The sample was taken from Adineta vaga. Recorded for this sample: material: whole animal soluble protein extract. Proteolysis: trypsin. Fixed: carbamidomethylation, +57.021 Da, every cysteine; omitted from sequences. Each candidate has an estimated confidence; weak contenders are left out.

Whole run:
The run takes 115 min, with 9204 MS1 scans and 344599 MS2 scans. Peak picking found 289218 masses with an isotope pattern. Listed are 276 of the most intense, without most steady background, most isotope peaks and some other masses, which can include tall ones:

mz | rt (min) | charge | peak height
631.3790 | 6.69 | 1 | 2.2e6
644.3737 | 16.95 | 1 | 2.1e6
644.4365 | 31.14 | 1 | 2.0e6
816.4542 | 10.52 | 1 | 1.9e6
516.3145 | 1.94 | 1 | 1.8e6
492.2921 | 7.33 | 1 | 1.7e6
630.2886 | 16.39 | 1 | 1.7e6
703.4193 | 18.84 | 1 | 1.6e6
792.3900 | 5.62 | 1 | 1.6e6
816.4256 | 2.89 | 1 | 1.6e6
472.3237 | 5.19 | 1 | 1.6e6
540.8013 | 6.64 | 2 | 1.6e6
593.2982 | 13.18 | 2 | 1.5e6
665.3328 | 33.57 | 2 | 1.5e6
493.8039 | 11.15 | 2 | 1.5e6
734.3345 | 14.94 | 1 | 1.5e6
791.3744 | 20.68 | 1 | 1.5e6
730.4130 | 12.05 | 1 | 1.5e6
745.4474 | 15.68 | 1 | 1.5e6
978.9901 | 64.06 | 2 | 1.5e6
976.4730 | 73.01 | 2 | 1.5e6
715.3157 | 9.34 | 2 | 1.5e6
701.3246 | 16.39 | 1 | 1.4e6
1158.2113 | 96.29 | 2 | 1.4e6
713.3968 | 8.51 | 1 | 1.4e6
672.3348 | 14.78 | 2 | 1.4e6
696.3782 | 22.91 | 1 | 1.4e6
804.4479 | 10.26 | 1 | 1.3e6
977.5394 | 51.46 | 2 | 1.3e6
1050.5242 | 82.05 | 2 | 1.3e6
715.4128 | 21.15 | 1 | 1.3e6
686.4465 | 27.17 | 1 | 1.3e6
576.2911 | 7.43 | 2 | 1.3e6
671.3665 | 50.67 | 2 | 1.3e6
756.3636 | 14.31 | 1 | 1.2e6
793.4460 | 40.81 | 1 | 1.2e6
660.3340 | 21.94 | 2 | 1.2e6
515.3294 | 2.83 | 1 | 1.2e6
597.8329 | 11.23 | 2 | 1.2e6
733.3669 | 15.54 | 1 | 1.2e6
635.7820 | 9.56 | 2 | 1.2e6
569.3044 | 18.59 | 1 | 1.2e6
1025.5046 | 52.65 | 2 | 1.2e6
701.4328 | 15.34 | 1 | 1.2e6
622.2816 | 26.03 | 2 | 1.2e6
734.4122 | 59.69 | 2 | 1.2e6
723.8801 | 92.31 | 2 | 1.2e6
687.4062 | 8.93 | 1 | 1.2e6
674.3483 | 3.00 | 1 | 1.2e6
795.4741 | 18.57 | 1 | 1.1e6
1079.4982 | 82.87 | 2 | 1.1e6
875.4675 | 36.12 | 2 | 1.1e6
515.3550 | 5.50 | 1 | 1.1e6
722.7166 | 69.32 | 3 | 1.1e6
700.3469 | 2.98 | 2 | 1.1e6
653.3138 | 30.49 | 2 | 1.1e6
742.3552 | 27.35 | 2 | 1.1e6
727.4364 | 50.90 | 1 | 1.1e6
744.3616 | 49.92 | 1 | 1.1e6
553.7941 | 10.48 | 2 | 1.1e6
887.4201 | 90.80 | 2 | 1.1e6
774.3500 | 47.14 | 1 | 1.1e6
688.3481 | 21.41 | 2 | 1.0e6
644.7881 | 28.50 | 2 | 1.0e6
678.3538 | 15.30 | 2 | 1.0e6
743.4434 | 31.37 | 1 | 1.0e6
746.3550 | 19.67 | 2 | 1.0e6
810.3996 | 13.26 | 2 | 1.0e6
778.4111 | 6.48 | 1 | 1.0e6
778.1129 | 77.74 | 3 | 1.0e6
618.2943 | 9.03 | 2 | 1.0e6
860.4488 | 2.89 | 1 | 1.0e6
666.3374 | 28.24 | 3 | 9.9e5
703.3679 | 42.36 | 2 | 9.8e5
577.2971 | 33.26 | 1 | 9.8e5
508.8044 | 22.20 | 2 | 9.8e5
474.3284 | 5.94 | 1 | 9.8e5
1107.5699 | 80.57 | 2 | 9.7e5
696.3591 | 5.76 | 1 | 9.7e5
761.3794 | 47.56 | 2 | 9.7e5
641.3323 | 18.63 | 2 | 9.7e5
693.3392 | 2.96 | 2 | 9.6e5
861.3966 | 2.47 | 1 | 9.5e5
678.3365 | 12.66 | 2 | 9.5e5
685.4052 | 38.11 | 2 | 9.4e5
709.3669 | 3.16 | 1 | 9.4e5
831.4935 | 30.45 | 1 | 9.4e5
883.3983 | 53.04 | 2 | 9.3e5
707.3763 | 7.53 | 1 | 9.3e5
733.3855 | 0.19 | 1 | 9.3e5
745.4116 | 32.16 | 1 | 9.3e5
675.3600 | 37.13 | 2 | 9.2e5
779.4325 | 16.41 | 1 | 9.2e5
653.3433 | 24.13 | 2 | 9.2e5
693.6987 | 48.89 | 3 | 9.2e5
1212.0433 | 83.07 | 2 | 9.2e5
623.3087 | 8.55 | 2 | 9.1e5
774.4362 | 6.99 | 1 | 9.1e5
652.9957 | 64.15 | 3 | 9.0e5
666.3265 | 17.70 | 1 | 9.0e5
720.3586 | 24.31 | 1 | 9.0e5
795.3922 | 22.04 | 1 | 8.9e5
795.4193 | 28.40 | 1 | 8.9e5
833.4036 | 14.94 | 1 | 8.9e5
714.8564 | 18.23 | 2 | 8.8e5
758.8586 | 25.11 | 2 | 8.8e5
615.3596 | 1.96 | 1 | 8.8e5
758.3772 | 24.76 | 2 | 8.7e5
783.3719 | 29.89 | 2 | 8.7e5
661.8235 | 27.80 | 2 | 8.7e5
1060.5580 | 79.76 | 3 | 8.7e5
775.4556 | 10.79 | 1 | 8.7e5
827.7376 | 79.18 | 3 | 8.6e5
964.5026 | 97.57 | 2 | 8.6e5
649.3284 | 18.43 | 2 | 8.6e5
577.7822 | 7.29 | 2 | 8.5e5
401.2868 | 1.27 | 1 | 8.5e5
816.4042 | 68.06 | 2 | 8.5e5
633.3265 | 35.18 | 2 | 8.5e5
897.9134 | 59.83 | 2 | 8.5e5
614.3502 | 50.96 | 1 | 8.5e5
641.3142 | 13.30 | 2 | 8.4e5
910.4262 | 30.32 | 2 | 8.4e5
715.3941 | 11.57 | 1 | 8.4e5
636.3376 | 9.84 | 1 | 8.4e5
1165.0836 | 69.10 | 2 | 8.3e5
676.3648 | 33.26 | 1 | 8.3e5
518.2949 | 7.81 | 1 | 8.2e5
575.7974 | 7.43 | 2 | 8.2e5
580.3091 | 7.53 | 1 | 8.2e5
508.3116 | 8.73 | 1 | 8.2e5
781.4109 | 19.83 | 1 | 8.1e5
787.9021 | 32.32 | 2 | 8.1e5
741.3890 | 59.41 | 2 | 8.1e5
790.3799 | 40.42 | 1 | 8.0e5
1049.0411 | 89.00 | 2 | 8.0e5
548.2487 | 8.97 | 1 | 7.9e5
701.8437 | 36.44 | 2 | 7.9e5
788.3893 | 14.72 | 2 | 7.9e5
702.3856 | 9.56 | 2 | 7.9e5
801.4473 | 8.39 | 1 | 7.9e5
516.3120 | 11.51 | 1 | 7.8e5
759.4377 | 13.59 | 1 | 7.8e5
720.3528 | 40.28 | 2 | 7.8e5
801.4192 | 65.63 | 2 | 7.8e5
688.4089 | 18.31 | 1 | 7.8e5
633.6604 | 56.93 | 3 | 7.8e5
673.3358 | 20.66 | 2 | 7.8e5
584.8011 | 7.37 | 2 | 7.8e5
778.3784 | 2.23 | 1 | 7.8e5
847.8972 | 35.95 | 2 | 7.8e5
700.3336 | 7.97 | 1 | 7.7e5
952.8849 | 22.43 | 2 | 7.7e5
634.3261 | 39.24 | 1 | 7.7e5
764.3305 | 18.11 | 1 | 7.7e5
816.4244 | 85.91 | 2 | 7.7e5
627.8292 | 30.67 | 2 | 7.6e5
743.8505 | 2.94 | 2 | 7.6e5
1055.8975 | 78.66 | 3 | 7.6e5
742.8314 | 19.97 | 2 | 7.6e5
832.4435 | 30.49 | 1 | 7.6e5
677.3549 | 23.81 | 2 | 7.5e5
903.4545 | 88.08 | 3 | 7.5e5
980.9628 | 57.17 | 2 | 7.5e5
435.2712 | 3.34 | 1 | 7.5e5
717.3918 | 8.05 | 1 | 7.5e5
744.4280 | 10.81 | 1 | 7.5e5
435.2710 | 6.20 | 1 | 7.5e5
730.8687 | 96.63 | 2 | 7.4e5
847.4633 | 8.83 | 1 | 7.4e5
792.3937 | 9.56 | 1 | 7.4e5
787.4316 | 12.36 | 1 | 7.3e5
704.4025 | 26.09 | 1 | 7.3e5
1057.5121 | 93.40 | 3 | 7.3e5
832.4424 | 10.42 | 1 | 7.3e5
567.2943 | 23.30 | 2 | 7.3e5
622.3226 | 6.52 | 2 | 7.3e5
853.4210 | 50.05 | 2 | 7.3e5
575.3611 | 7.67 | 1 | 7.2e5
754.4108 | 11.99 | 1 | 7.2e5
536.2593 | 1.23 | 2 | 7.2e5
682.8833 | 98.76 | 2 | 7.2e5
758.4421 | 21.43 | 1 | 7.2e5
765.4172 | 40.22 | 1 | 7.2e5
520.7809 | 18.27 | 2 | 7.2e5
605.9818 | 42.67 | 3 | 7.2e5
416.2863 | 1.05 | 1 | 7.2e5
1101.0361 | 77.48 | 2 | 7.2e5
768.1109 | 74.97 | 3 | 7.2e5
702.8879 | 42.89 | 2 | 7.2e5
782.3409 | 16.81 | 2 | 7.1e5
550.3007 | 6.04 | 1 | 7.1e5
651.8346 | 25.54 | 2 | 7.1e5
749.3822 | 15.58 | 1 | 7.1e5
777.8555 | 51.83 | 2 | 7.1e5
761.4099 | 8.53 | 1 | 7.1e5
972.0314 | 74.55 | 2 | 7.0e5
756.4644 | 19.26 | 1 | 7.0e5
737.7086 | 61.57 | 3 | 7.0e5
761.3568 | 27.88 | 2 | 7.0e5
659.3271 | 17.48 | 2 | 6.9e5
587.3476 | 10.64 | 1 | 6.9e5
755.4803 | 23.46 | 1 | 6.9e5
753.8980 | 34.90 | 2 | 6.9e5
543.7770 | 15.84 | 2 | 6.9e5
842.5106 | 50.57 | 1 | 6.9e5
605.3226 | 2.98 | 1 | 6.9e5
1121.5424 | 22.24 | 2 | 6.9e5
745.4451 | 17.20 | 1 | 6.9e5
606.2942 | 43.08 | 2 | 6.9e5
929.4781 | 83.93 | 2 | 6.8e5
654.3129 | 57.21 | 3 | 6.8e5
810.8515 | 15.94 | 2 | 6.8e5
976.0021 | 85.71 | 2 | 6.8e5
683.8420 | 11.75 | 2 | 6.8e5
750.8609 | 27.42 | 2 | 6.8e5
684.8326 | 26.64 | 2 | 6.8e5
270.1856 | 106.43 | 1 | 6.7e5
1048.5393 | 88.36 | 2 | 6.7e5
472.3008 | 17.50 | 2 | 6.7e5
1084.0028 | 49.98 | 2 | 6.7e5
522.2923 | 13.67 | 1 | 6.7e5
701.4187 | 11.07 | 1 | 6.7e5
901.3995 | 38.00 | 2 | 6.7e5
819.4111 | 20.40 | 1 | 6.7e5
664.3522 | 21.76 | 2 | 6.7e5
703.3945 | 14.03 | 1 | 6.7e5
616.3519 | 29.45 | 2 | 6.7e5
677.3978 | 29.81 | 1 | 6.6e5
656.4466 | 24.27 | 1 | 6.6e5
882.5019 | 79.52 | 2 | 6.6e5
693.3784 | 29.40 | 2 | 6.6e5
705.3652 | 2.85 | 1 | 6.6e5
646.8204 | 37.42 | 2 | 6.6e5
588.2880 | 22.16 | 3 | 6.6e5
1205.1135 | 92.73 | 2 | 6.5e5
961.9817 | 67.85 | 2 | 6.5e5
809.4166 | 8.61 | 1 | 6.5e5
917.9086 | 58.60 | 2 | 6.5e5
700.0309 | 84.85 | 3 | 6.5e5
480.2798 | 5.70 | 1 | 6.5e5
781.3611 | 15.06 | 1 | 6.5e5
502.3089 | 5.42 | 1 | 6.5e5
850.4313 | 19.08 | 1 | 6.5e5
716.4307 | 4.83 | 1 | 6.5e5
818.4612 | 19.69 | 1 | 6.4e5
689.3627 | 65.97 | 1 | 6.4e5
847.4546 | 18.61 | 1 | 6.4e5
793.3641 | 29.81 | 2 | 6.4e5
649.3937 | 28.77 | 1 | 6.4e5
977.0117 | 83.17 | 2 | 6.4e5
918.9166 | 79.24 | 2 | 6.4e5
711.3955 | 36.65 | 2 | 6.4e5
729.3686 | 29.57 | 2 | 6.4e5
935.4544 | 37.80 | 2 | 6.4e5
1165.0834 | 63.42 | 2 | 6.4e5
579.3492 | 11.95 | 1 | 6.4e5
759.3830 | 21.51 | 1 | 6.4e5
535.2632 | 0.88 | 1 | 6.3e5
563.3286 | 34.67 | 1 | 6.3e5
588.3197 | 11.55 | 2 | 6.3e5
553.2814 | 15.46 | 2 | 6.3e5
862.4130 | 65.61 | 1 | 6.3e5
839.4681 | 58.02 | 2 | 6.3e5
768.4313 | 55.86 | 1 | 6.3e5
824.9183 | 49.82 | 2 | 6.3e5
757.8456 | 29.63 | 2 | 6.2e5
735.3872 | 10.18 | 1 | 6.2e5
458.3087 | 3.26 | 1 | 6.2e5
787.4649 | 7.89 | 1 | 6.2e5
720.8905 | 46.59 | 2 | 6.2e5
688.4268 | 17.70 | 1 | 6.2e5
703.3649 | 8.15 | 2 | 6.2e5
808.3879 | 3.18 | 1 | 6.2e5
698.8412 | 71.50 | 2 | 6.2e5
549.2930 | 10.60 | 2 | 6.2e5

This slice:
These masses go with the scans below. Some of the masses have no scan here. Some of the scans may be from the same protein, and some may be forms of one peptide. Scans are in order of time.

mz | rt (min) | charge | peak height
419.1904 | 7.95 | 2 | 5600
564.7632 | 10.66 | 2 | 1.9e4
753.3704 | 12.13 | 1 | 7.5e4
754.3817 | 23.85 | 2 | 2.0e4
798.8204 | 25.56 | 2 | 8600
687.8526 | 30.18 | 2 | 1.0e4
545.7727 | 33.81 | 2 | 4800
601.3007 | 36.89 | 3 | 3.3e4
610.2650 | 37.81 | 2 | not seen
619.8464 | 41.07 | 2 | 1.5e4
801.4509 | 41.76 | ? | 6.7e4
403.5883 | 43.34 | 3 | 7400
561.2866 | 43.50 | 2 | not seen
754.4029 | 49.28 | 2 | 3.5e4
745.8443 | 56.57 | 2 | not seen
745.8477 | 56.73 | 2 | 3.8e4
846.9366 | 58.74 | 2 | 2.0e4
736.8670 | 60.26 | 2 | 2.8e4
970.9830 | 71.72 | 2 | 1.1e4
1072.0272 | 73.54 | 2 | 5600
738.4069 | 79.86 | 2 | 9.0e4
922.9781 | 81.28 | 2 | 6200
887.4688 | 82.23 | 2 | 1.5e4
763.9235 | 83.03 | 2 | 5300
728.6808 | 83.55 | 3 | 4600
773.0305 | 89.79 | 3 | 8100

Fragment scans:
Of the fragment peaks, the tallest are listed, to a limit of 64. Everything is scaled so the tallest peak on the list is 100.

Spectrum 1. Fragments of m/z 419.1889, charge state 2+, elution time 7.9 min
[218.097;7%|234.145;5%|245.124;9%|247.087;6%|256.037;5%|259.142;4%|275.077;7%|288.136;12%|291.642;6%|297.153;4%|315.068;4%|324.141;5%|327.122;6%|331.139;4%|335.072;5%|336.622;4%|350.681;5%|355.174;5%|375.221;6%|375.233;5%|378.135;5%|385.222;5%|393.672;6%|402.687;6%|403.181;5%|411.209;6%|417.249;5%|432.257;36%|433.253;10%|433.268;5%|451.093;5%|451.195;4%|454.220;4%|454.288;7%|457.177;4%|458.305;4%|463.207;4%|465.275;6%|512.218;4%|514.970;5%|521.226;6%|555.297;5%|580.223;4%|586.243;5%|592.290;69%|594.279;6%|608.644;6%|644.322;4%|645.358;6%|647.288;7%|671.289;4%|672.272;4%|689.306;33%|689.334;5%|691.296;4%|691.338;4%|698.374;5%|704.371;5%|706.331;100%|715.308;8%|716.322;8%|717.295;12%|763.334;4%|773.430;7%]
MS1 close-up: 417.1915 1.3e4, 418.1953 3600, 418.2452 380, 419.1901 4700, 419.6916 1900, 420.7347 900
Fragment annotation: 375.233 -> y3; 432.257 -> y4; 592.290 -> y5; 706.331 -> y6; 245.124 -> y2-NH3; 288.136 -> y5-NH3^2; 689.306 -> y6-NH3; 218.097 -> a2
Peptide candidates:
- MNCGLSR | 0.80
Protein: Uncharacterized protein (XAT740_LOCUS1568, A0A813QTK4, Adineta ricciae), if the peptide is right

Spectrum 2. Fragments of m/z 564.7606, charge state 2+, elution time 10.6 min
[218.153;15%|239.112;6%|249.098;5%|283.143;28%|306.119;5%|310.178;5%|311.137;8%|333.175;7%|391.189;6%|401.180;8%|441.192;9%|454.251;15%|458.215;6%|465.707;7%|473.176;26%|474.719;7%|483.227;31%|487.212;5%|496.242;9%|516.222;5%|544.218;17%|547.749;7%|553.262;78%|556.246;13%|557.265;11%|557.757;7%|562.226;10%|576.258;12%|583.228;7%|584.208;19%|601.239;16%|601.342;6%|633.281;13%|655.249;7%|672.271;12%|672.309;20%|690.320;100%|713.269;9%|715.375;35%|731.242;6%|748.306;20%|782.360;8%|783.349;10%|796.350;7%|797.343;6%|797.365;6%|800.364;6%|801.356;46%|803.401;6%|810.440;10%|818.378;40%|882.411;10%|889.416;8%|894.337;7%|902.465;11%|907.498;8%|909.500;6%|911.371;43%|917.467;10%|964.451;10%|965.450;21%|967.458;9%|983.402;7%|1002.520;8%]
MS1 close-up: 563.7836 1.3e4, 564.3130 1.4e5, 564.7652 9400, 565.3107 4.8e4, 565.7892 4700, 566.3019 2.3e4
Fragment annotation: 218.153 -> y2; 333.175 -> y3; 496.242 -> y4; 553.262 -> y5; 690.320 -> y6; 818.378 -> y7; 965.450 -> y8; 483.227 -> y8^2; 311.137 -> b2; 576.258 -> b4; 633.281 -> b5; 796.350 -> b6; 911.371 -> b7; 672.309 -> y6-H2O; 800.364 -> y7-H2O; 801.356 -> y7-NH3; 401.180 -> y7-NH3^2; 474.719 -> y8-NH3^2; 894.337 -> b7-NH3; 283.143 -> a2; 556.246 -> precursor-NH3^2; 473.176 -> internal HGYD
Peptide candidates:
- YFQHGYDAK | 0.99
Protein: Uncharacterized protein (VCS650_LOCUS3506, A0A813S2J4, Adineta steineri)

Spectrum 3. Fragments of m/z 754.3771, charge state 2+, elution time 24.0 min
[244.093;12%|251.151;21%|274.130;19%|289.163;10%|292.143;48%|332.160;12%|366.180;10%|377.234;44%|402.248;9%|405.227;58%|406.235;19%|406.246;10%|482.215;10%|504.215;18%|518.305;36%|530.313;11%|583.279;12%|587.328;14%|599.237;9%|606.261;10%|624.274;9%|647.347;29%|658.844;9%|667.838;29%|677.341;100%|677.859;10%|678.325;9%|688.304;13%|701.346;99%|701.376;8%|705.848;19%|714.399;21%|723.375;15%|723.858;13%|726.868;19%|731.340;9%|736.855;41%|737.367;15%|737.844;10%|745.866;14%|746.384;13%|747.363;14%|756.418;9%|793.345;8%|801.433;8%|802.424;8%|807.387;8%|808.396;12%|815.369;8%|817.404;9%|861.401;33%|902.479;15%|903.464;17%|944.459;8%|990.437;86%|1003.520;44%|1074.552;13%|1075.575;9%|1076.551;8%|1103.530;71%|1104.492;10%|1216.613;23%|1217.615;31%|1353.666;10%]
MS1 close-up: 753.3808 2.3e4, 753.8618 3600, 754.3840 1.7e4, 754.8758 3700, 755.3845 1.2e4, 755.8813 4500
Fragment annotation: 289.163 -> y2; 402.248 -> y3; 587.328 -> y5; 701.376 -> y6; 861.401 -> y7; 990.437 -> y8; 1103.530 -> y9; 1216.613 -> y10; 1353.666 -> y11; 677.341 -> y11^2; 292.143 -> b3; 405.227 -> b4; 518.305 -> b5; 647.347 -> b6; 807.387 -> b7; 274.130 -> b3-H2O; 377.234 -> a4; 745.866 -> precursor-NH3^2; 251.151 -> internal HI; 1217.615 -> y10+i
Peptide candidates:
- GPHIIECNANINR | 0.99
Protein: Uncharacterized protein (VCS650_LOCUS3506, A0A813S2J4, Adineta steineri)

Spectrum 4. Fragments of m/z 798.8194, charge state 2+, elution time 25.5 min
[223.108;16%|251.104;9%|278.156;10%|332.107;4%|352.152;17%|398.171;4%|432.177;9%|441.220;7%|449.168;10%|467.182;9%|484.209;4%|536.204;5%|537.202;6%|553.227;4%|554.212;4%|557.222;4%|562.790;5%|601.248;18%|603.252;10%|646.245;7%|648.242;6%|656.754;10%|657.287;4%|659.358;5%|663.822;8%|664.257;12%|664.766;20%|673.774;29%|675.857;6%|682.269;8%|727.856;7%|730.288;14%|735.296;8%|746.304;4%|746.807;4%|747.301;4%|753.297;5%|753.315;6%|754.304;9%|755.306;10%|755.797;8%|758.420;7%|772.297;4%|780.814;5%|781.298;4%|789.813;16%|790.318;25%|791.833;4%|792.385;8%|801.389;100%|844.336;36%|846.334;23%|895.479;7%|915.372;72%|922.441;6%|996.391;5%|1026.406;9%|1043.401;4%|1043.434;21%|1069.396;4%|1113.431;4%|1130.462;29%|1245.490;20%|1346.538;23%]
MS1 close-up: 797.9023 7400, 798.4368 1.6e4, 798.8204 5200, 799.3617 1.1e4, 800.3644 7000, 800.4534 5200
Fragment annotation: -
Peptide candidates: not identified

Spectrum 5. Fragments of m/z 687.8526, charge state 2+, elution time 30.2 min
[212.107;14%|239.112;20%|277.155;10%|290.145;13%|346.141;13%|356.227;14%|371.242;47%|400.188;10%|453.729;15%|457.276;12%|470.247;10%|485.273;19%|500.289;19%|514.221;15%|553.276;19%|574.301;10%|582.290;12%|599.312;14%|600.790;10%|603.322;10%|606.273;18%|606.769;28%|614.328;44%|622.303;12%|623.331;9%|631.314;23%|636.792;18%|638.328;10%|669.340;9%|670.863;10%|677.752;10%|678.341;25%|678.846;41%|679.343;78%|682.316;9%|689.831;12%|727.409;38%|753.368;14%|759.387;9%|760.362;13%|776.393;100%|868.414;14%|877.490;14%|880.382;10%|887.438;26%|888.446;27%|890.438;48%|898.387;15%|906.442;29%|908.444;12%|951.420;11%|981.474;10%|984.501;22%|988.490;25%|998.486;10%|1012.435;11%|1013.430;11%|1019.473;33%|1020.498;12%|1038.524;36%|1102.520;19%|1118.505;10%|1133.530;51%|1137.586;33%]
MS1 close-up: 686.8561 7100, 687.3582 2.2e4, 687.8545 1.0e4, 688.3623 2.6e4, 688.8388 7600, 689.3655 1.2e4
Fragment annotation: 290.145 -> y2; 679.343 -> y5; 776.393 -> y6; 890.438 -> y7; 1019.473 -> y8; 1133.530 -> y9; 631.314 -> y10^2; 356.227 -> b3; 485.273 -> b4; 599.312 -> b5; 600.790 -> b10^2; 622.303 -> y10-H2O^2; 582.290 -> b5-NH3; 470.247 -> b8-NH3^2; 457.276 -> a4; 678.846 -> precursor-H2O^2
Peptide candidates:
- LKNENPFIEDR | 0.99
Protein: Uncharacterized protein (VCS650_LOCUS3506, A0A813S2J4, Adineta steineri)

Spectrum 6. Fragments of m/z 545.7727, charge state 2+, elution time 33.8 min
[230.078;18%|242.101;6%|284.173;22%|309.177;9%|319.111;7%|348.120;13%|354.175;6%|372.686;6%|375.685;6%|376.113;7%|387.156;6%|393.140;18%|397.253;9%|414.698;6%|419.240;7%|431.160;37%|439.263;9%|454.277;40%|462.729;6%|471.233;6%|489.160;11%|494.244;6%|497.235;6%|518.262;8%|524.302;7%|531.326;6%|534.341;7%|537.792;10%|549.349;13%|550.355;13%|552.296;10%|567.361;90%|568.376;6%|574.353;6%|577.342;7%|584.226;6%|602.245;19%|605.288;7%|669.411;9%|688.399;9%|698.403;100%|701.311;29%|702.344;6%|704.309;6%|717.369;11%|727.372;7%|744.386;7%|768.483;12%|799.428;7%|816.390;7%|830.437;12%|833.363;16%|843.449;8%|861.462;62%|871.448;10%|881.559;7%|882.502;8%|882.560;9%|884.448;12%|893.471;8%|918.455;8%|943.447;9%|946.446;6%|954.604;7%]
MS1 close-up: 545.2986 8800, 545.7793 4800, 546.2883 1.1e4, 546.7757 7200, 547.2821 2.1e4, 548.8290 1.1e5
Fragment annotation: 284.173 -> y2; 397.253 -> y3; 454.277 -> y4; 567.361 -> y5; 698.403 -> y6; 861.462 -> y7; 230.078 -> b2; 393.140 -> b3; 376.113 -> b3-NH3
Peptide candidates:
- DNYMLGLHK | 0.99
Protein: Uncharacterized protein (VCS650_LOCUS3506, A0A813S2J4, Adineta steineri)

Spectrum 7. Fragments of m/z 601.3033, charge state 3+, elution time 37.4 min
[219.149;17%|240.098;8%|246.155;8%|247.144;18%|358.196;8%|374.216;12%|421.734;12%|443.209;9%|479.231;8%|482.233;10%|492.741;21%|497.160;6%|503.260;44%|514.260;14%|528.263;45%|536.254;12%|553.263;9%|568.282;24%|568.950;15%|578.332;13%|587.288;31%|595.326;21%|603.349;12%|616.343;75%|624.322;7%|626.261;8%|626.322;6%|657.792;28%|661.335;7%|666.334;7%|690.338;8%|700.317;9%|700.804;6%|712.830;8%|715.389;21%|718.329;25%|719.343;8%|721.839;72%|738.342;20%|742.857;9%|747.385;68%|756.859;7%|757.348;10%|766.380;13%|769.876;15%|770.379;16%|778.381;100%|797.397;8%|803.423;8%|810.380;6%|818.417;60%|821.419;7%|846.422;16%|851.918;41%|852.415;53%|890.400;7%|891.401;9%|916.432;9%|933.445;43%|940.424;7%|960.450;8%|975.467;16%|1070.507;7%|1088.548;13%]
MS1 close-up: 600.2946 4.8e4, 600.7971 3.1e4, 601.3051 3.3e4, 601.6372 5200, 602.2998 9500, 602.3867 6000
Fragment annotation: 246.155 -> y2; 374.216 -> y3; 503.260 -> y4; 616.343 -> y5; 747.385 -> y6; 818.417 -> y7; 933.445 -> y8; 1070.507 -> y9; 657.792 -> y11^2; 721.839 -> y12^2; 778.381 -> y13^2; 851.918 -> y14^2; 568.282 -> y14^3; 247.144 -> b2; 603.349 -> b5; 492.741 -> b8^2; 528.263 -> b9^2; 916.432 -> y8-NH3; 712.830 -> y12-H2O^2; 852.415 -> b7-NH3; 769.876 -> b13-H2O^2; 219.149 -> a2; 497.160 -> internal DEHD; 770.379 -> b13-H2O^2+i
Peptide candidates:
- VFLKDEHDAMLEQAR | 0.99
Protein: Uncharacterized protein (VCS650_LOCUS3506, A0A813S2J4, Adineta steineri)

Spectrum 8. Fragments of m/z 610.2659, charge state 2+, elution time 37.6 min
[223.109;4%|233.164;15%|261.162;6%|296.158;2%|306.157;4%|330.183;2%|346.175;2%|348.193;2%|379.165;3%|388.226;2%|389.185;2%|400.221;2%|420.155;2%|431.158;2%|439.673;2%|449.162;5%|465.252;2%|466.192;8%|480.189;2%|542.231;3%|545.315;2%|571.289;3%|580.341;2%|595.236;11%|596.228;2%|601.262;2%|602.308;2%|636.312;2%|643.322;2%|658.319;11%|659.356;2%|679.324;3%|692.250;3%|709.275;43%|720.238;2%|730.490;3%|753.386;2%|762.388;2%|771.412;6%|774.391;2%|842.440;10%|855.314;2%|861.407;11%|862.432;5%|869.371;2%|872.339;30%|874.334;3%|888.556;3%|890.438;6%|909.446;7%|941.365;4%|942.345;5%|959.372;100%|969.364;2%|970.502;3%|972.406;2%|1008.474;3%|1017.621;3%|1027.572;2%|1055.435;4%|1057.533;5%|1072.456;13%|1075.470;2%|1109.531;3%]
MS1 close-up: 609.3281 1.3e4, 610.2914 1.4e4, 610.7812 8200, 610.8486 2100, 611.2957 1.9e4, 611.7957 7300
Fragment annotation: 306.157 -> y2; 466.192 -> y3; 595.236 -> y4; 709.275 -> y5; 872.339 -> y6; 959.372 -> y7; 480.189 -> y7^2; 1072.456 -> y8; 261.162 -> b2; 348.193 -> b3; 449.162 -> y3-NH3; 692.250 -> y5-NH3; 855.314 -> y6-NH3; 941.365 -> y7-H2O; 942.345 -> y7-NH3; 1055.435 -> y8-NH3; 330.183 -> b3-H2O; 233.164 -> a2; 601.262 -> precursor-H2O^2
Peptide candidates:
- FLSYNECMR | 0.99
Protein: Uncharacterized protein (XAT740_LOCUS1568, A0A813QTK4, Adineta ricciae)

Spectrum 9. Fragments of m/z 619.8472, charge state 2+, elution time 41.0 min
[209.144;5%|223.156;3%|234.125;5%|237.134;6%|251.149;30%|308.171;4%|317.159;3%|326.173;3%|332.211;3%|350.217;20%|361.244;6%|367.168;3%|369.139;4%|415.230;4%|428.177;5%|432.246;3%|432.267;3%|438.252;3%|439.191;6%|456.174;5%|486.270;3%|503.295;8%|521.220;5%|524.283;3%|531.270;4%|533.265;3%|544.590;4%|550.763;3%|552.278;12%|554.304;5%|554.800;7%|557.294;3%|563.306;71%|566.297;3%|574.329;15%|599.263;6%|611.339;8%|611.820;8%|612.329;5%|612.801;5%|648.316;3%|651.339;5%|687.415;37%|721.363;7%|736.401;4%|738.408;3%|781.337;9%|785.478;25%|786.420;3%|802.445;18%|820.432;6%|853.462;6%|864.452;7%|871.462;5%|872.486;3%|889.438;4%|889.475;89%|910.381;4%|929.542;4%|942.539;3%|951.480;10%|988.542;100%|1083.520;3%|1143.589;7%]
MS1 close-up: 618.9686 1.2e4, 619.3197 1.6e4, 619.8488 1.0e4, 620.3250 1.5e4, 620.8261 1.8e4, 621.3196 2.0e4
Fragment annotation: 503.295 -> y5; 574.329 -> y6; 687.415 -> y7; 802.445 -> y8; 889.475 -> y9; 237.134 -> b2; 350.217 -> b3; 552.278 -> b5; 736.401 -> b7; 864.452 -> b9; 415.230 -> y4-NH3; 486.270 -> y5-NH3; 557.294 -> y6-NH3; 871.462 -> y9-H2O; 332.211 -> b3-H2O; 209.144 -> a2; 524.283 -> a5; 611.339 -> precursor-NH3^2
Peptide candidates:
- VHISDLAAGISR | 0.99
Protein: RRM domain-containing protein (JYZ213_LOCUS21766, A0A814PMD8, Adineta steineri)

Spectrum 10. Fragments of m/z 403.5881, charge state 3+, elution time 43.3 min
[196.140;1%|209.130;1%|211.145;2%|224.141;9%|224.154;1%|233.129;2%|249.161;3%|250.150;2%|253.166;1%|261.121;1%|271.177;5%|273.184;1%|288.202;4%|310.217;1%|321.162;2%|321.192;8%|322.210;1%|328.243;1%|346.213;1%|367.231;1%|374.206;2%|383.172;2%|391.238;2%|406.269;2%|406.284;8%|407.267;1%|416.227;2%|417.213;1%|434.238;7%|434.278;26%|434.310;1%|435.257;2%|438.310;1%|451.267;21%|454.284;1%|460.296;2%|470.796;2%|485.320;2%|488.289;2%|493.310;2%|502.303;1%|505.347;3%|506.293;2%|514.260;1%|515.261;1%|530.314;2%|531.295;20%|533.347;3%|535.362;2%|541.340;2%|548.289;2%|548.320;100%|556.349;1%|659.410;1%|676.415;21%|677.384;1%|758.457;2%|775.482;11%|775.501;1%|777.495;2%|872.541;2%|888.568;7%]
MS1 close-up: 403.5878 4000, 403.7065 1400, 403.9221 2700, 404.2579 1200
Fragment annotation: -
Peptide candidates: none found

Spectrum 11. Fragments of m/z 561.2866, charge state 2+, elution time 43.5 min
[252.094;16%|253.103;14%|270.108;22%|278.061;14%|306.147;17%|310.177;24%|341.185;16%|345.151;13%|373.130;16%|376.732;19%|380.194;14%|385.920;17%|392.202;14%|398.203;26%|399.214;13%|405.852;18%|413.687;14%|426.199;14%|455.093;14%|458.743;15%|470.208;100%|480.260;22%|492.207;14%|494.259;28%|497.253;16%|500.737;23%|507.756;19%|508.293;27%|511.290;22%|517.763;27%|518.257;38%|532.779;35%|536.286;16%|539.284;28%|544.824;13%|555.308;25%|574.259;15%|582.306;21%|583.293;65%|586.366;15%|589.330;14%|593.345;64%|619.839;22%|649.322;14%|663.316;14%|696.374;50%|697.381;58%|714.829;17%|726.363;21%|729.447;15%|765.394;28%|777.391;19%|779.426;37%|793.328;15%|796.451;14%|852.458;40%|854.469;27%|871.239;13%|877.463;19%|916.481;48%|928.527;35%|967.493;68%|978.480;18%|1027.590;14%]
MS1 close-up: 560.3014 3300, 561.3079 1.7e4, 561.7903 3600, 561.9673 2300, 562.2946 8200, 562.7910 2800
Fragment annotation: 310.177 -> y2; 470.208 -> y3; 583.293 -> y4; 696.374 -> y5; 967.493 -> y8; 532.779 -> y9^2; 270.108 -> b3; 426.199 -> b5; 539.284 -> b6; 398.203 -> a5; 511.290 -> a6
Peptide candidates:
- GPDGVLLCYK | 0.99
Protein: Nocturnin (XAT740_LOCUS39313, A0A815SQH7, Adineta ricciae)

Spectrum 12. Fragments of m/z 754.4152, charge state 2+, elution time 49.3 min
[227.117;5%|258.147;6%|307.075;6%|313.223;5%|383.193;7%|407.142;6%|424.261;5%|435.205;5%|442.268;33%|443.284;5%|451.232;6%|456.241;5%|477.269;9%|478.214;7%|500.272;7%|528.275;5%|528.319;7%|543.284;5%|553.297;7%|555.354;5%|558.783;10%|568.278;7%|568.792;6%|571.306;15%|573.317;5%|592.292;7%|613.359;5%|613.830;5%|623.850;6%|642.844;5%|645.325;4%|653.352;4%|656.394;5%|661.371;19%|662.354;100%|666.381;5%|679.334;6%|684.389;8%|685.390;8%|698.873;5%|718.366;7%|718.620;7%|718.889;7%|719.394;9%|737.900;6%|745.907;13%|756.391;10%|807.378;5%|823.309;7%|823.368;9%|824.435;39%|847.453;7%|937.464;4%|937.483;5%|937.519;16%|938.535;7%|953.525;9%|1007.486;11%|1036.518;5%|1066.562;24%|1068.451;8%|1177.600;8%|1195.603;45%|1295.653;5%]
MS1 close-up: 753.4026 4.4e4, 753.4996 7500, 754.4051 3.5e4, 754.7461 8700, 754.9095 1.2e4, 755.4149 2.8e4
Fragment annotation: 661.371 -> y5; 824.435 -> y6; 937.519 -> y7; 1066.562 -> y8; 1195.603 -> y9; 662.354 -> y10^2; 718.889 -> y11^2; 313.223 -> b3; 442.268 -> b4; 571.306 -> b5; 684.389 -> b6; 847.453 -> b7; 1007.486 -> b8; 568.278 -> b9^2; 1177.600 -> y9-H2O; 653.352 -> y10-H2O^2; 424.261 -> b4-H2O; 553.297 -> b5-H2O; 666.381 -> b6-H2O; 656.394 -> a6; 745.907 -> precursor-NH3^2; 258.147 -> internal KE; 500.272 -> internal LKEE; 719.394 -> y11^2+i
Peptide candidates:
- ALKEELYCQLIK | 0.99
Protein: Uncharacterized protein (VCS650_LOCUS3506, A0A813S2J4, Adineta steineri)

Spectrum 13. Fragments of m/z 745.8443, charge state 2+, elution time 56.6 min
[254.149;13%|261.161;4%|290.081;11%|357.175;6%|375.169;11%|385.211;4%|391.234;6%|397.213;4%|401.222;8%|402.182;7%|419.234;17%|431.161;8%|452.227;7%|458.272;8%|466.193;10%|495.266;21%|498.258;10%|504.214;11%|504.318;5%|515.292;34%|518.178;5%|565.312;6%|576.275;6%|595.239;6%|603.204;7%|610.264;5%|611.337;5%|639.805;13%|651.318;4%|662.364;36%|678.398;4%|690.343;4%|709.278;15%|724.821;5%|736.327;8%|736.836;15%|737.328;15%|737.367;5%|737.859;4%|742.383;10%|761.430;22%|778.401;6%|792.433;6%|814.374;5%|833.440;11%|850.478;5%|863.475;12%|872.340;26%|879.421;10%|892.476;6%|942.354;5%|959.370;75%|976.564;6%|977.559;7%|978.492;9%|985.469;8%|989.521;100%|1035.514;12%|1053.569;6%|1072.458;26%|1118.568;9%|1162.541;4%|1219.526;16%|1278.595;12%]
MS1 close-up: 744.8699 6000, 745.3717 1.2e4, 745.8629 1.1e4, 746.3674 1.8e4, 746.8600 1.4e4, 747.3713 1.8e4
Compared with scan 8, this peptide measures about 271.16 Da heavier. Shared peaks include scan 8's y3, y4, y5, y6, y7 and y8.
Fragment annotation: 466.193 -> y3; 595.239 -> y4; 709.278 -> y5; 872.340 -> y6; 959.370 -> y7; 1072.458 -> y8; 1219.526 -> y9; 610.264 -> y9^2; 419.234 -> b4; 942.354 -> y7-NH3; 254.149 -> b3-H2O; 401.222 -> b4-H2O; 879.421 -> b8-NH3; 391.234 -> a4; 736.836 -> precursor-H2O^2; 737.328 -> precursor-NH3^2
Peptide candidates:
- ASIFLSYNECMR | 0.99
Protein: a variant or close relative of Uncharacterized protein (XAT740_LOCUS1568, A0A813QTK4, Adineta ricciae)

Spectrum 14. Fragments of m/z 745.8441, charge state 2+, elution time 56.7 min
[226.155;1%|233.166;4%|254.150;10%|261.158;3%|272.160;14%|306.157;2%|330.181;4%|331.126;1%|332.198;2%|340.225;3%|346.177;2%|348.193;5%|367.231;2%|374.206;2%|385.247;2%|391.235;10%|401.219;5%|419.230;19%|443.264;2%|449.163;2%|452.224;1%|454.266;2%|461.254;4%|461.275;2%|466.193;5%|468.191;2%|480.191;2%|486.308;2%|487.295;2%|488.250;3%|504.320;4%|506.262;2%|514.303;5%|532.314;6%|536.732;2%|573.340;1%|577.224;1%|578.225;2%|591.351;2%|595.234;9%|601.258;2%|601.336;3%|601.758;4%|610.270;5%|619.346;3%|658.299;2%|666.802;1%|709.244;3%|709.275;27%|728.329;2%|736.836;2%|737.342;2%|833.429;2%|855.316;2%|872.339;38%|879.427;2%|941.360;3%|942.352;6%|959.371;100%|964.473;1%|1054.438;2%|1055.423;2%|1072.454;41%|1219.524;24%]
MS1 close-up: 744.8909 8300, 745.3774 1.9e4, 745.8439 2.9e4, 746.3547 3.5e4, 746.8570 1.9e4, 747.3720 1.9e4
The same precursor as scan 13 and at about the same time. The peaks in common include scan 13's y3, y4, y5, y6, y7, y8, y9 and y9^2.
Fragment annotation: 306.157 -> y2; 466.193 -> y3; 595.234 -> y4; 709.275 -> y5; 872.339 -> y6; 959.371 -> y7; 480.191 -> y7^2; 1072.454 -> y8; 536.732 -> y8^2; 1219.524 -> y9; 610.270 -> y9^2; 666.802 -> y10^2; 272.160 -> b3; 419.230 -> b4; 532.314 -> b5; 619.346 -> b6; 449.163 -> y3-NH3; 577.224 -> y4-H2O; 855.316 -> y6-NH3; 941.360 -> y7-H2O; 942.352 -> y7-NH3; 1054.438 -> y8-H2O; 1055.423 -> y8-NH3; 601.258 -> y9-H2O^2; 601.758 -> y9-NH3^2; 658.299 -> y10-NH3^2; 254.150 -> b3-H2O; 401.219 -> b4-H2O; 514.303 -> b5-H2O; 601.336 -> b6-H2O; 879.427 -> b8-NH3; 391.235 -> a4; 504.320 -> a5; 591.351 -> a6; 736.836 -> precursor-H2O^2; 233.166 -> internal IF-CO; 261.158 -> internal IF; 330.181 -> internal SIF-H2O; 348.193 -> internal SIF; 461.275 -> internal SIFL; 737.342 -> precursor-H2O^2+i
Peptide candidates:
- ASIFLSYNECMR | 0.99
Protein: a variant or close relative of Uncharacterized protein (XAT740_LOCUS1568, A0A813QTK4, Adineta ricciae)

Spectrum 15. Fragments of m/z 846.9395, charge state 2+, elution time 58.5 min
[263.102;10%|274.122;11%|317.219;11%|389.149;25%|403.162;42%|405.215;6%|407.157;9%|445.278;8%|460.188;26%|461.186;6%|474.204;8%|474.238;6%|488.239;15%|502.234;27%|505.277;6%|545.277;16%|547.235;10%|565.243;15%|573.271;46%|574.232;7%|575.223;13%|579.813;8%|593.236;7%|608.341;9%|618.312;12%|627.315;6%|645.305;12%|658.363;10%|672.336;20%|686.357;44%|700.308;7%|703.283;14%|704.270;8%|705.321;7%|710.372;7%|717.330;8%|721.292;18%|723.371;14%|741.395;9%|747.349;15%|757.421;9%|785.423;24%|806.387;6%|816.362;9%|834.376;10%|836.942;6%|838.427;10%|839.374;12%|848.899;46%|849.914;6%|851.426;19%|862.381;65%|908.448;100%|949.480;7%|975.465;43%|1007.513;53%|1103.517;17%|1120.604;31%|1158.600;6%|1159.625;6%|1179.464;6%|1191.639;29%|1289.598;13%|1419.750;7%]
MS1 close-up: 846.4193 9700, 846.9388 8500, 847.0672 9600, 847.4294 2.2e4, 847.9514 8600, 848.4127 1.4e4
Fragment annotation: -
Peptide candidates: unknown

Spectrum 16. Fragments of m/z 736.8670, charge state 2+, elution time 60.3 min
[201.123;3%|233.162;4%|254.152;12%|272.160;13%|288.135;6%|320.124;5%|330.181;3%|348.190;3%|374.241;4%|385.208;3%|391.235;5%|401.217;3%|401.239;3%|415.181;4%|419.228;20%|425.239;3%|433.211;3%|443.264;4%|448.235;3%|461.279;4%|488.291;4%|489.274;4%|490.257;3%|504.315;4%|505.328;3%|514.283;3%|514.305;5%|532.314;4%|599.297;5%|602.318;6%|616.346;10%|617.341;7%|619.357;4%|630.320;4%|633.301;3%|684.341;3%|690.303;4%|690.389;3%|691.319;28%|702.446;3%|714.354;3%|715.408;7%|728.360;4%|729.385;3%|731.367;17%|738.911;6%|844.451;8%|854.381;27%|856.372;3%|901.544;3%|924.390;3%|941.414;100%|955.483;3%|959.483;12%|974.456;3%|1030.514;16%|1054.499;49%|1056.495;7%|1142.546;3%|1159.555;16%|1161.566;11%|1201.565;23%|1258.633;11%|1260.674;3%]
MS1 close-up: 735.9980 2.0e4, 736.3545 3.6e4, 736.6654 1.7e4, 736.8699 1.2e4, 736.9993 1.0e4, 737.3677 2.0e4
Fragment annotation: 448.235 -> y3; 691.319 -> y5; 854.381 -> y6; 941.414 -> y7; 1054.499 -> y8; 1201.565 -> y9; 272.160 -> b3; 419.228 -> b4; 532.314 -> b5; 924.390 -> y7-NH3; 254.152 -> b3-H2O; 401.217 -> b4-H2O; 514.305 -> b5-H2O; 391.235 -> a4; 504.315 -> a5; 201.123 -> internal SI; 330.181 -> internal SIF-H2O; 348.190 -> internal SIF; 374.241 -> internal IFL; 461.279 -> internal SIFL
Peptide candidates:
- ASIFLSYNECLR | 0.50
- ASIFLSYNECIR | 0.50
Protein: Uncharacterized protein (XAT740_LOCUS1568, A0A813QTK4, Adineta ricciae)

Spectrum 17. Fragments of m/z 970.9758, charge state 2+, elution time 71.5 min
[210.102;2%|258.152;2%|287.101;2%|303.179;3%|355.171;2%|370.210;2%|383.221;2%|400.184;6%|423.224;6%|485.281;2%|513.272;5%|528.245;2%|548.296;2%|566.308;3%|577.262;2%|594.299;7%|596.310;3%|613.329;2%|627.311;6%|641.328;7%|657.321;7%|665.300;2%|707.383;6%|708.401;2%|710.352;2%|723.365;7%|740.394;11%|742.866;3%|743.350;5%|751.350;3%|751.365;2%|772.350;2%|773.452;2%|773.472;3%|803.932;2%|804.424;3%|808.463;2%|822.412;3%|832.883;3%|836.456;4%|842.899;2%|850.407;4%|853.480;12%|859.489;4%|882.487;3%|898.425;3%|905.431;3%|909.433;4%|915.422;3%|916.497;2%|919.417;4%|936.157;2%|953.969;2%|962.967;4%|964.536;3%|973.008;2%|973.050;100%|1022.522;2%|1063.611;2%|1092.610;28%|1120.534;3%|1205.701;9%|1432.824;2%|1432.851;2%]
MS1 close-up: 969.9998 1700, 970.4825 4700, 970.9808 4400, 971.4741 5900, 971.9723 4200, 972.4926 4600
Fragment annotation: 423.224 -> y3; 657.321 -> y5; 772.350 -> y6; 919.417 -> y7; 742.866 -> y12^2; 850.407 -> y14^2; 370.210 -> b3; 594.299 -> b5; 707.383 -> b6; 822.412 -> b7; 909.433 -> b8; 1022.522 -> b9; 905.431 -> y15-H2O^2; 577.262 -> b5-NH3; 751.350 -> b13-NH3^2; 566.308 -> a5
Peptide candidates:
- IQQSHLDSIFDYAFEK | 0.99
Protein: Uncharacterized protein (VCS650_LOCUS3506, A0A813S2J4, Adineta steineri)

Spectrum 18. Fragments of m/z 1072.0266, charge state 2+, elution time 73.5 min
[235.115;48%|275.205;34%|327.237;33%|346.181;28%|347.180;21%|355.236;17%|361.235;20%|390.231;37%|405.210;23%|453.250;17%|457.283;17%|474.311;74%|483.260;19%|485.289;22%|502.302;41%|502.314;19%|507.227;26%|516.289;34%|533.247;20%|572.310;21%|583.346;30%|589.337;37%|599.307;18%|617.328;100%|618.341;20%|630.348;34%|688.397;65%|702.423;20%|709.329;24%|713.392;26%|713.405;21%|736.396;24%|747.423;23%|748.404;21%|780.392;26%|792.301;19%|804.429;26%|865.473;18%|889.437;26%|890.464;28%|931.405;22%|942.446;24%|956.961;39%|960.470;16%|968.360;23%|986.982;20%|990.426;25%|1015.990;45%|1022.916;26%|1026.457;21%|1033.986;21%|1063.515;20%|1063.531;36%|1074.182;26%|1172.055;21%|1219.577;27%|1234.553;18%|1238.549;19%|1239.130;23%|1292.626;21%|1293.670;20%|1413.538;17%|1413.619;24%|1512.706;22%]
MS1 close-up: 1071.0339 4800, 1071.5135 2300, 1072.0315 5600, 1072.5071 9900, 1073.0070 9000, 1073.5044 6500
Fragment annotation: -
Peptide candidates: unidentified

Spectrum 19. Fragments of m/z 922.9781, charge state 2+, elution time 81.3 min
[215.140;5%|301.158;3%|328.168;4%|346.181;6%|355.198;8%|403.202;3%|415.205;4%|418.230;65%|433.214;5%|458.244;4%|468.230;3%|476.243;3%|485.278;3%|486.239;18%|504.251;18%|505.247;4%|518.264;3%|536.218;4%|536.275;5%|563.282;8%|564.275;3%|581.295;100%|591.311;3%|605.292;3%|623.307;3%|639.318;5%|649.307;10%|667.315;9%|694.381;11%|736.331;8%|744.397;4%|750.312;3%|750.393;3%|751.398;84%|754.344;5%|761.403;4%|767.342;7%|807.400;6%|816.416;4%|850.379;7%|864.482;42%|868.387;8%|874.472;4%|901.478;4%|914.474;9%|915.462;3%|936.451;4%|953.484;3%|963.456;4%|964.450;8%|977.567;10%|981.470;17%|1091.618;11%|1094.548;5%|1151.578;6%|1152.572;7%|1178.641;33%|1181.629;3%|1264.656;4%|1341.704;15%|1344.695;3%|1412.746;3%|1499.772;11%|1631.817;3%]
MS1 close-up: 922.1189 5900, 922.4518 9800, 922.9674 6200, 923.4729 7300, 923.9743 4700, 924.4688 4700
Fragment annotation: 864.482 -> y8; 977.567 -> y9; 1091.618 -> y10; 1178.641 -> y11; 1341.704 -> y12; 1412.746 -> y13; 1499.772 -> y14; 750.393 -> y14^2; 215.140 -> b2; 346.181 -> b3; 433.214 -> b4; 504.251 -> b5; 667.315 -> b6; 754.344 -> b7; 868.387 -> b8; 981.470 -> b9; 807.400 -> y15-NH3^2; 328.168 -> b3-H2O; 415.205 -> b4-H2O; 486.239 -> b5-H2O; 649.307 -> b6-H2O; 736.331 -> b7-H2O; 850.379 -> b8-H2O; 963.456 -> b9-H2O; 964.450 -> b9-NH3; 639.318 -> a6; 953.484 -> a9; 914.474 -> precursor-NH3^2; 403.202 -> internal LMSA
Peptide candidates:
- TLMSAYSNLVGLYPTSK | 0.99
Protein: acid phosphatase (KXQ929_LOCUS11397, A0A818V152, Adineta steineri)

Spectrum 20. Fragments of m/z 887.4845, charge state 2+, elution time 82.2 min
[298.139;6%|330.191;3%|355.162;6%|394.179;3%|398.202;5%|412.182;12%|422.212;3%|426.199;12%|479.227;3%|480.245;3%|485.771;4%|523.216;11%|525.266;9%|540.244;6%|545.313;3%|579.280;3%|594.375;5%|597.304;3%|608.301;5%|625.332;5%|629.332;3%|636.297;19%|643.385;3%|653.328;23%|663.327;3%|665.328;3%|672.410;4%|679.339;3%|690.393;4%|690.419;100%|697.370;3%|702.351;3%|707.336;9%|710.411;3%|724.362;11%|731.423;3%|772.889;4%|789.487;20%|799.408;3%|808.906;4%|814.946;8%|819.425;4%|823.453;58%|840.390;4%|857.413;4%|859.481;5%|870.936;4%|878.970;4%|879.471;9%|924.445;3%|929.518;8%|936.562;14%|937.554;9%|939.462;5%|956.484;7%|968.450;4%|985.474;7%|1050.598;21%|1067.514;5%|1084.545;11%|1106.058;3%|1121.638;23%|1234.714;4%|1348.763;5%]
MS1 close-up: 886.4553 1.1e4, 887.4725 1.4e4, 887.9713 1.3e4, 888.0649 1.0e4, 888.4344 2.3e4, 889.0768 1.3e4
Fragment annotation: 690.419 -> y6; 789.487 -> y7; 936.562 -> y8; 1050.598 -> y9; 1121.638 -> y10; 1234.714 -> y11; 1348.763 -> y12; 710.411 -> y13^2; 823.453 -> y15^2; 355.162 -> b4; 426.199 -> b5; 540.244 -> b6; 653.328 -> b7; 724.362 -> b8; 985.474 -> b10; 1084.545 -> b11; 814.946 -> y15-NH3^2; 523.216 -> b6-NH3; 636.297 -> b7-NH3; 707.336 -> b8-NH3; 968.450 -> b10-NH3; 1067.514 -> b11-NH3; 398.202 -> a5; 625.332 -> a7; 878.970 -> precursor-NH3^2; 298.139 -> internal APE; 412.182 -> internal PEAN; 525.266 -> internal PEANL
Peptide candidates:
- GAPEANLANFVPGYLIK | 0.99
Protein: Uncharacterized protein (VCS650_LOCUS3506, A0A813S2J4, Adineta steineri)

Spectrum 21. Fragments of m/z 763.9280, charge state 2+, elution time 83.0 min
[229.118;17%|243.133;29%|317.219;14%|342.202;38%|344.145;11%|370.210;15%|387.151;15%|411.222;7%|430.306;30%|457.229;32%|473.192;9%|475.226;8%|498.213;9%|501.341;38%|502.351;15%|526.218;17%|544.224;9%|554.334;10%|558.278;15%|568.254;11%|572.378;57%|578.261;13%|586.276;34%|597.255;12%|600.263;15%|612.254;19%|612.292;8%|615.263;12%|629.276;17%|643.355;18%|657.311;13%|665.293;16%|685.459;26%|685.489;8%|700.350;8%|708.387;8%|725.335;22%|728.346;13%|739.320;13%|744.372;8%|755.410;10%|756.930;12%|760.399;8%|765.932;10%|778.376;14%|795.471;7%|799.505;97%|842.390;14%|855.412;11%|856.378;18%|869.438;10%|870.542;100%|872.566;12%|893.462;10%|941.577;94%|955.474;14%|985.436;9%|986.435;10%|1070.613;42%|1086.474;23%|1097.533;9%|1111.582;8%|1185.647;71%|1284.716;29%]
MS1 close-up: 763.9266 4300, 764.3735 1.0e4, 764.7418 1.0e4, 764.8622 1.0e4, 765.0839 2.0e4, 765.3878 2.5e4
Fragment annotation: 317.219 -> y3; 430.306 -> y4; 501.341 -> y5; 572.378 -> y6; 685.459 -> y7; 799.505 -> y8; 870.542 -> y9; 941.577 -> y10; 1070.613 -> y11; 1185.647 -> y12; 1284.716 -> y13; 243.133 -> b2; 342.202 -> b3; 457.229 -> b4; 586.276 -> b5; 657.311 -> b6; 728.346 -> b7; 842.390 -> b8; 955.474 -> b9; 558.278 -> a5; 700.350 -> a7; 755.410 -> precursor-NH3^2; 344.145 -> internal EVD; 370.210 -> internal AANL; 387.151 -> internal DEAA
Peptide candidates:
- LEVDEAANLAALLGK | 0.99
Protein: Uncharacterized protein (VCS650_LOCUS3506, A0A813S2J4, Adineta steineri)
Apparently also in the isolation window: LDLVTEMLNCYR, 2+, precursor 763.87. Ions: 229.118 -> b2; 498.213 -> y3; 612.254 -> y4; 856.378 -> y6; 1086.474 -> y8

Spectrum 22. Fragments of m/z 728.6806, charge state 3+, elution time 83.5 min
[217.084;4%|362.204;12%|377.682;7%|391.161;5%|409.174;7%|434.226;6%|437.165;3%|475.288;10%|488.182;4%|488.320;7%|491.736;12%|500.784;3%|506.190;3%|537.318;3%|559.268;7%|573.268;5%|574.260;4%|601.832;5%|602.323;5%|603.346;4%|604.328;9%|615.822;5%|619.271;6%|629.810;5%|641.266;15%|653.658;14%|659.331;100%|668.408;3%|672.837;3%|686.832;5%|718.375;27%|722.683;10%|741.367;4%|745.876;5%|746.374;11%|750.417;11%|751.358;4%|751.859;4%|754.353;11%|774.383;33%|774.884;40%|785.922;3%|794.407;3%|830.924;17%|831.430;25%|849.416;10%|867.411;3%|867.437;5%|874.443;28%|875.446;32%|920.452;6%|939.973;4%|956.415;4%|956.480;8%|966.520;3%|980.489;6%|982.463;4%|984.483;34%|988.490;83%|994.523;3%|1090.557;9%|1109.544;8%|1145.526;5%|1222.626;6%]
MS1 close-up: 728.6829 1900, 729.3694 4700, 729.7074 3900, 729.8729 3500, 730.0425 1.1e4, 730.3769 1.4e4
Fragment annotation: 488.320 -> y4; 603.346 -> y5; 750.417 -> y6; 500.784 -> y8^2; 745.876 -> y12^2; 774.383 -> y13^2; 830.924 -> y14^2; 874.443 -> y15^2; 984.483 -> y17^2; 217.084 -> b2; 437.165 -> b4; 506.190 -> b5-H2O; 619.271 -> b6-H2O; 409.174 -> a4; 722.683 -> precursor-H2O^3; 774.884 -> y13^2+i; 831.430 -> y14^2+i
Peptide candidates:
- SEGYSLGFNNDHLFDILSR | 0.99
Protein: Uncharacterized protein (VCS650_LOCUS3506, A0A813S2J4, Adineta steineri)

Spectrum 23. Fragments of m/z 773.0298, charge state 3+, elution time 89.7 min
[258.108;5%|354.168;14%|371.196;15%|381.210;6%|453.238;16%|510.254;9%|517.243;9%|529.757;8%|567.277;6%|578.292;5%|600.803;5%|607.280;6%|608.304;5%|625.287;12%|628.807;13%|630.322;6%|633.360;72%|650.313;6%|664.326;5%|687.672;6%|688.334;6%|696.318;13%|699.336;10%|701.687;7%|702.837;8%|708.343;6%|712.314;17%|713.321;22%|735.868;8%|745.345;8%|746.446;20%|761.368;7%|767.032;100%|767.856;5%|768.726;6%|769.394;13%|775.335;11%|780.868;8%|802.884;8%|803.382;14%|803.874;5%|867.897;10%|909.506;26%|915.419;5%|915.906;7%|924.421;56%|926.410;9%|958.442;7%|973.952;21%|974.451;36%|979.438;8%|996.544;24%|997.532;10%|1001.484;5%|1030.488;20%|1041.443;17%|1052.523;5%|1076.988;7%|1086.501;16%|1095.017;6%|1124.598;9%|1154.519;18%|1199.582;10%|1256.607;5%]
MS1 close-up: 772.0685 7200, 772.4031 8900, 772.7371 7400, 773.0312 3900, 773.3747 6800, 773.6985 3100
Fragment annotation: 381.210 -> y3; 510.254 -> y4; 625.287 -> y5; 712.314 -> y6; 926.410 -> y8; 1041.443 -> y9; 1154.519 -> y10; 973.952 -> y17^2; 1030.488 -> y18^2; 1095.017 -> y19^2; 258.108 -> b2; 371.196 -> b3; 803.382 -> b14^2; 607.280 -> y5-H2O; 1086.501 -> y19-NH3^2; 354.168 -> b3-NH3; 630.322 -> b11-NH3^2; 745.345 -> b13-NH3^2; 1076.988 -> b19-H2O^2; 767.032 -> precursor-H2O^3; 974.451 -> y17^2+i
Peptide candidates:
- QEILNEAEHVLDDVSDEFSK | 0.99
Protein: GCF C-terminal domain-containing protein (XAT740_LOCUS5246, A0A813VJ22, Adineta ricciae)

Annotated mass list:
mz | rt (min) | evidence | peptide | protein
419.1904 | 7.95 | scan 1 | MNCGLSR (uncertain) | Uncharacterized protein (A0A813QTK4), if the peptide is right
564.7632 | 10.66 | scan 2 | YFQHGYDAK | Uncharacterized protein (A0A813S2J4)
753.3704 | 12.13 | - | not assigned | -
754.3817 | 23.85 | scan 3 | GPHIIECNANINR | Uncharacterized protein (A0A813S2J4)
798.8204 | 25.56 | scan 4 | not assigned | -
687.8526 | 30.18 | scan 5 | LKNENPFIEDR | Uncharacterized protein (A0A813S2J4)
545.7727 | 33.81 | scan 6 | DNYMLGLHK | Uncharacterized protein (A0A813S2J4)
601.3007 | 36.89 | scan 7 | VFLKDEHDAMLEQAR | Uncharacterized protein (A0A813S2J4)
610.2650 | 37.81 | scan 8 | FLSYNECMR | Uncharacterized protein (A0A813QTK4)
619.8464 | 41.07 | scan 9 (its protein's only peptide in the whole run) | VHISDLAAGISR | RRM domain-containing protein (A0A814PMD8) (rests on one peptide)
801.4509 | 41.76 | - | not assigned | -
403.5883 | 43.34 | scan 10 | not assigned | -
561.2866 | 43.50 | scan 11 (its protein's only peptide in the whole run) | GPDGVLLCYK | Nocturnin (A0A815SQH7) (rests on one peptide)
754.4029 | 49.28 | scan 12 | ALKEELYCQLIK | Uncharacterized protein (A0A813S2J4)
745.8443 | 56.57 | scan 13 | ASIFLSYNECMR | a variant or close relative of Uncharacterized protein (A0A813QTK4)
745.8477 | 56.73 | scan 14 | ASIFLSYNECMR | a variant or close relative of Uncharacterized protein (A0A813QTK4)
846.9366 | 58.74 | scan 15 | not assigned | -
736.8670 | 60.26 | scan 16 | ASIFLSYNECLR (I or L uncertain) | Uncharacterized protein (A0A813QTK4)
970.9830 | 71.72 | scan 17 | IQQSHLDSIFDYAFEK | Uncharacterized protein (A0A813S2J4)
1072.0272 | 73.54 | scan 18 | not assigned | -
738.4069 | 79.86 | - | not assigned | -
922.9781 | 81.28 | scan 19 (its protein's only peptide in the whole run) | TLMSAYSNLVGLYPTSK | acid phosphatase (A0A818V152) (rests on one peptide)
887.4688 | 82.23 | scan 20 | GAPEANLANFVPGYLIK | Uncharacterized protein (A0A813S2J4)
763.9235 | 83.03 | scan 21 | LEVDEAANLAALLGK | Uncharacterized protein (A0A813S2J4)
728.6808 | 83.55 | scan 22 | SEGYSLGFNNDHLFDILSR | Uncharacterized protein (A0A813S2J4)
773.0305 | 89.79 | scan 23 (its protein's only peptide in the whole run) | QEILNEAEHVLDDVSDEFSK | GCF C-terminal domain-containing protein (A0A813VJ22) (rests on one peptide)

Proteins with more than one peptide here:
- Scans 2, 3, 5, 6, 7, 12, 17, 20, 21 and 22: 10 peptides of Uncharacterized protein (VCS650_LOCUS3506, A0A813S2J4, Adineta steineri). These scans cover residues 741-755, 986-994, 1110-1120, 1386-1404, 1838-1853, 1856-1867, 1933-1945, 2058-2081 and 2087-2103 of its 2241 residues.
- Scans 8, 13, 14 and 16: 3 peptides of Uncharacterized protein (XAT740_LOCUS1568, A0A813QTK4, Adineta ricciae) or of its close relatives. Scan 1 may belong here too.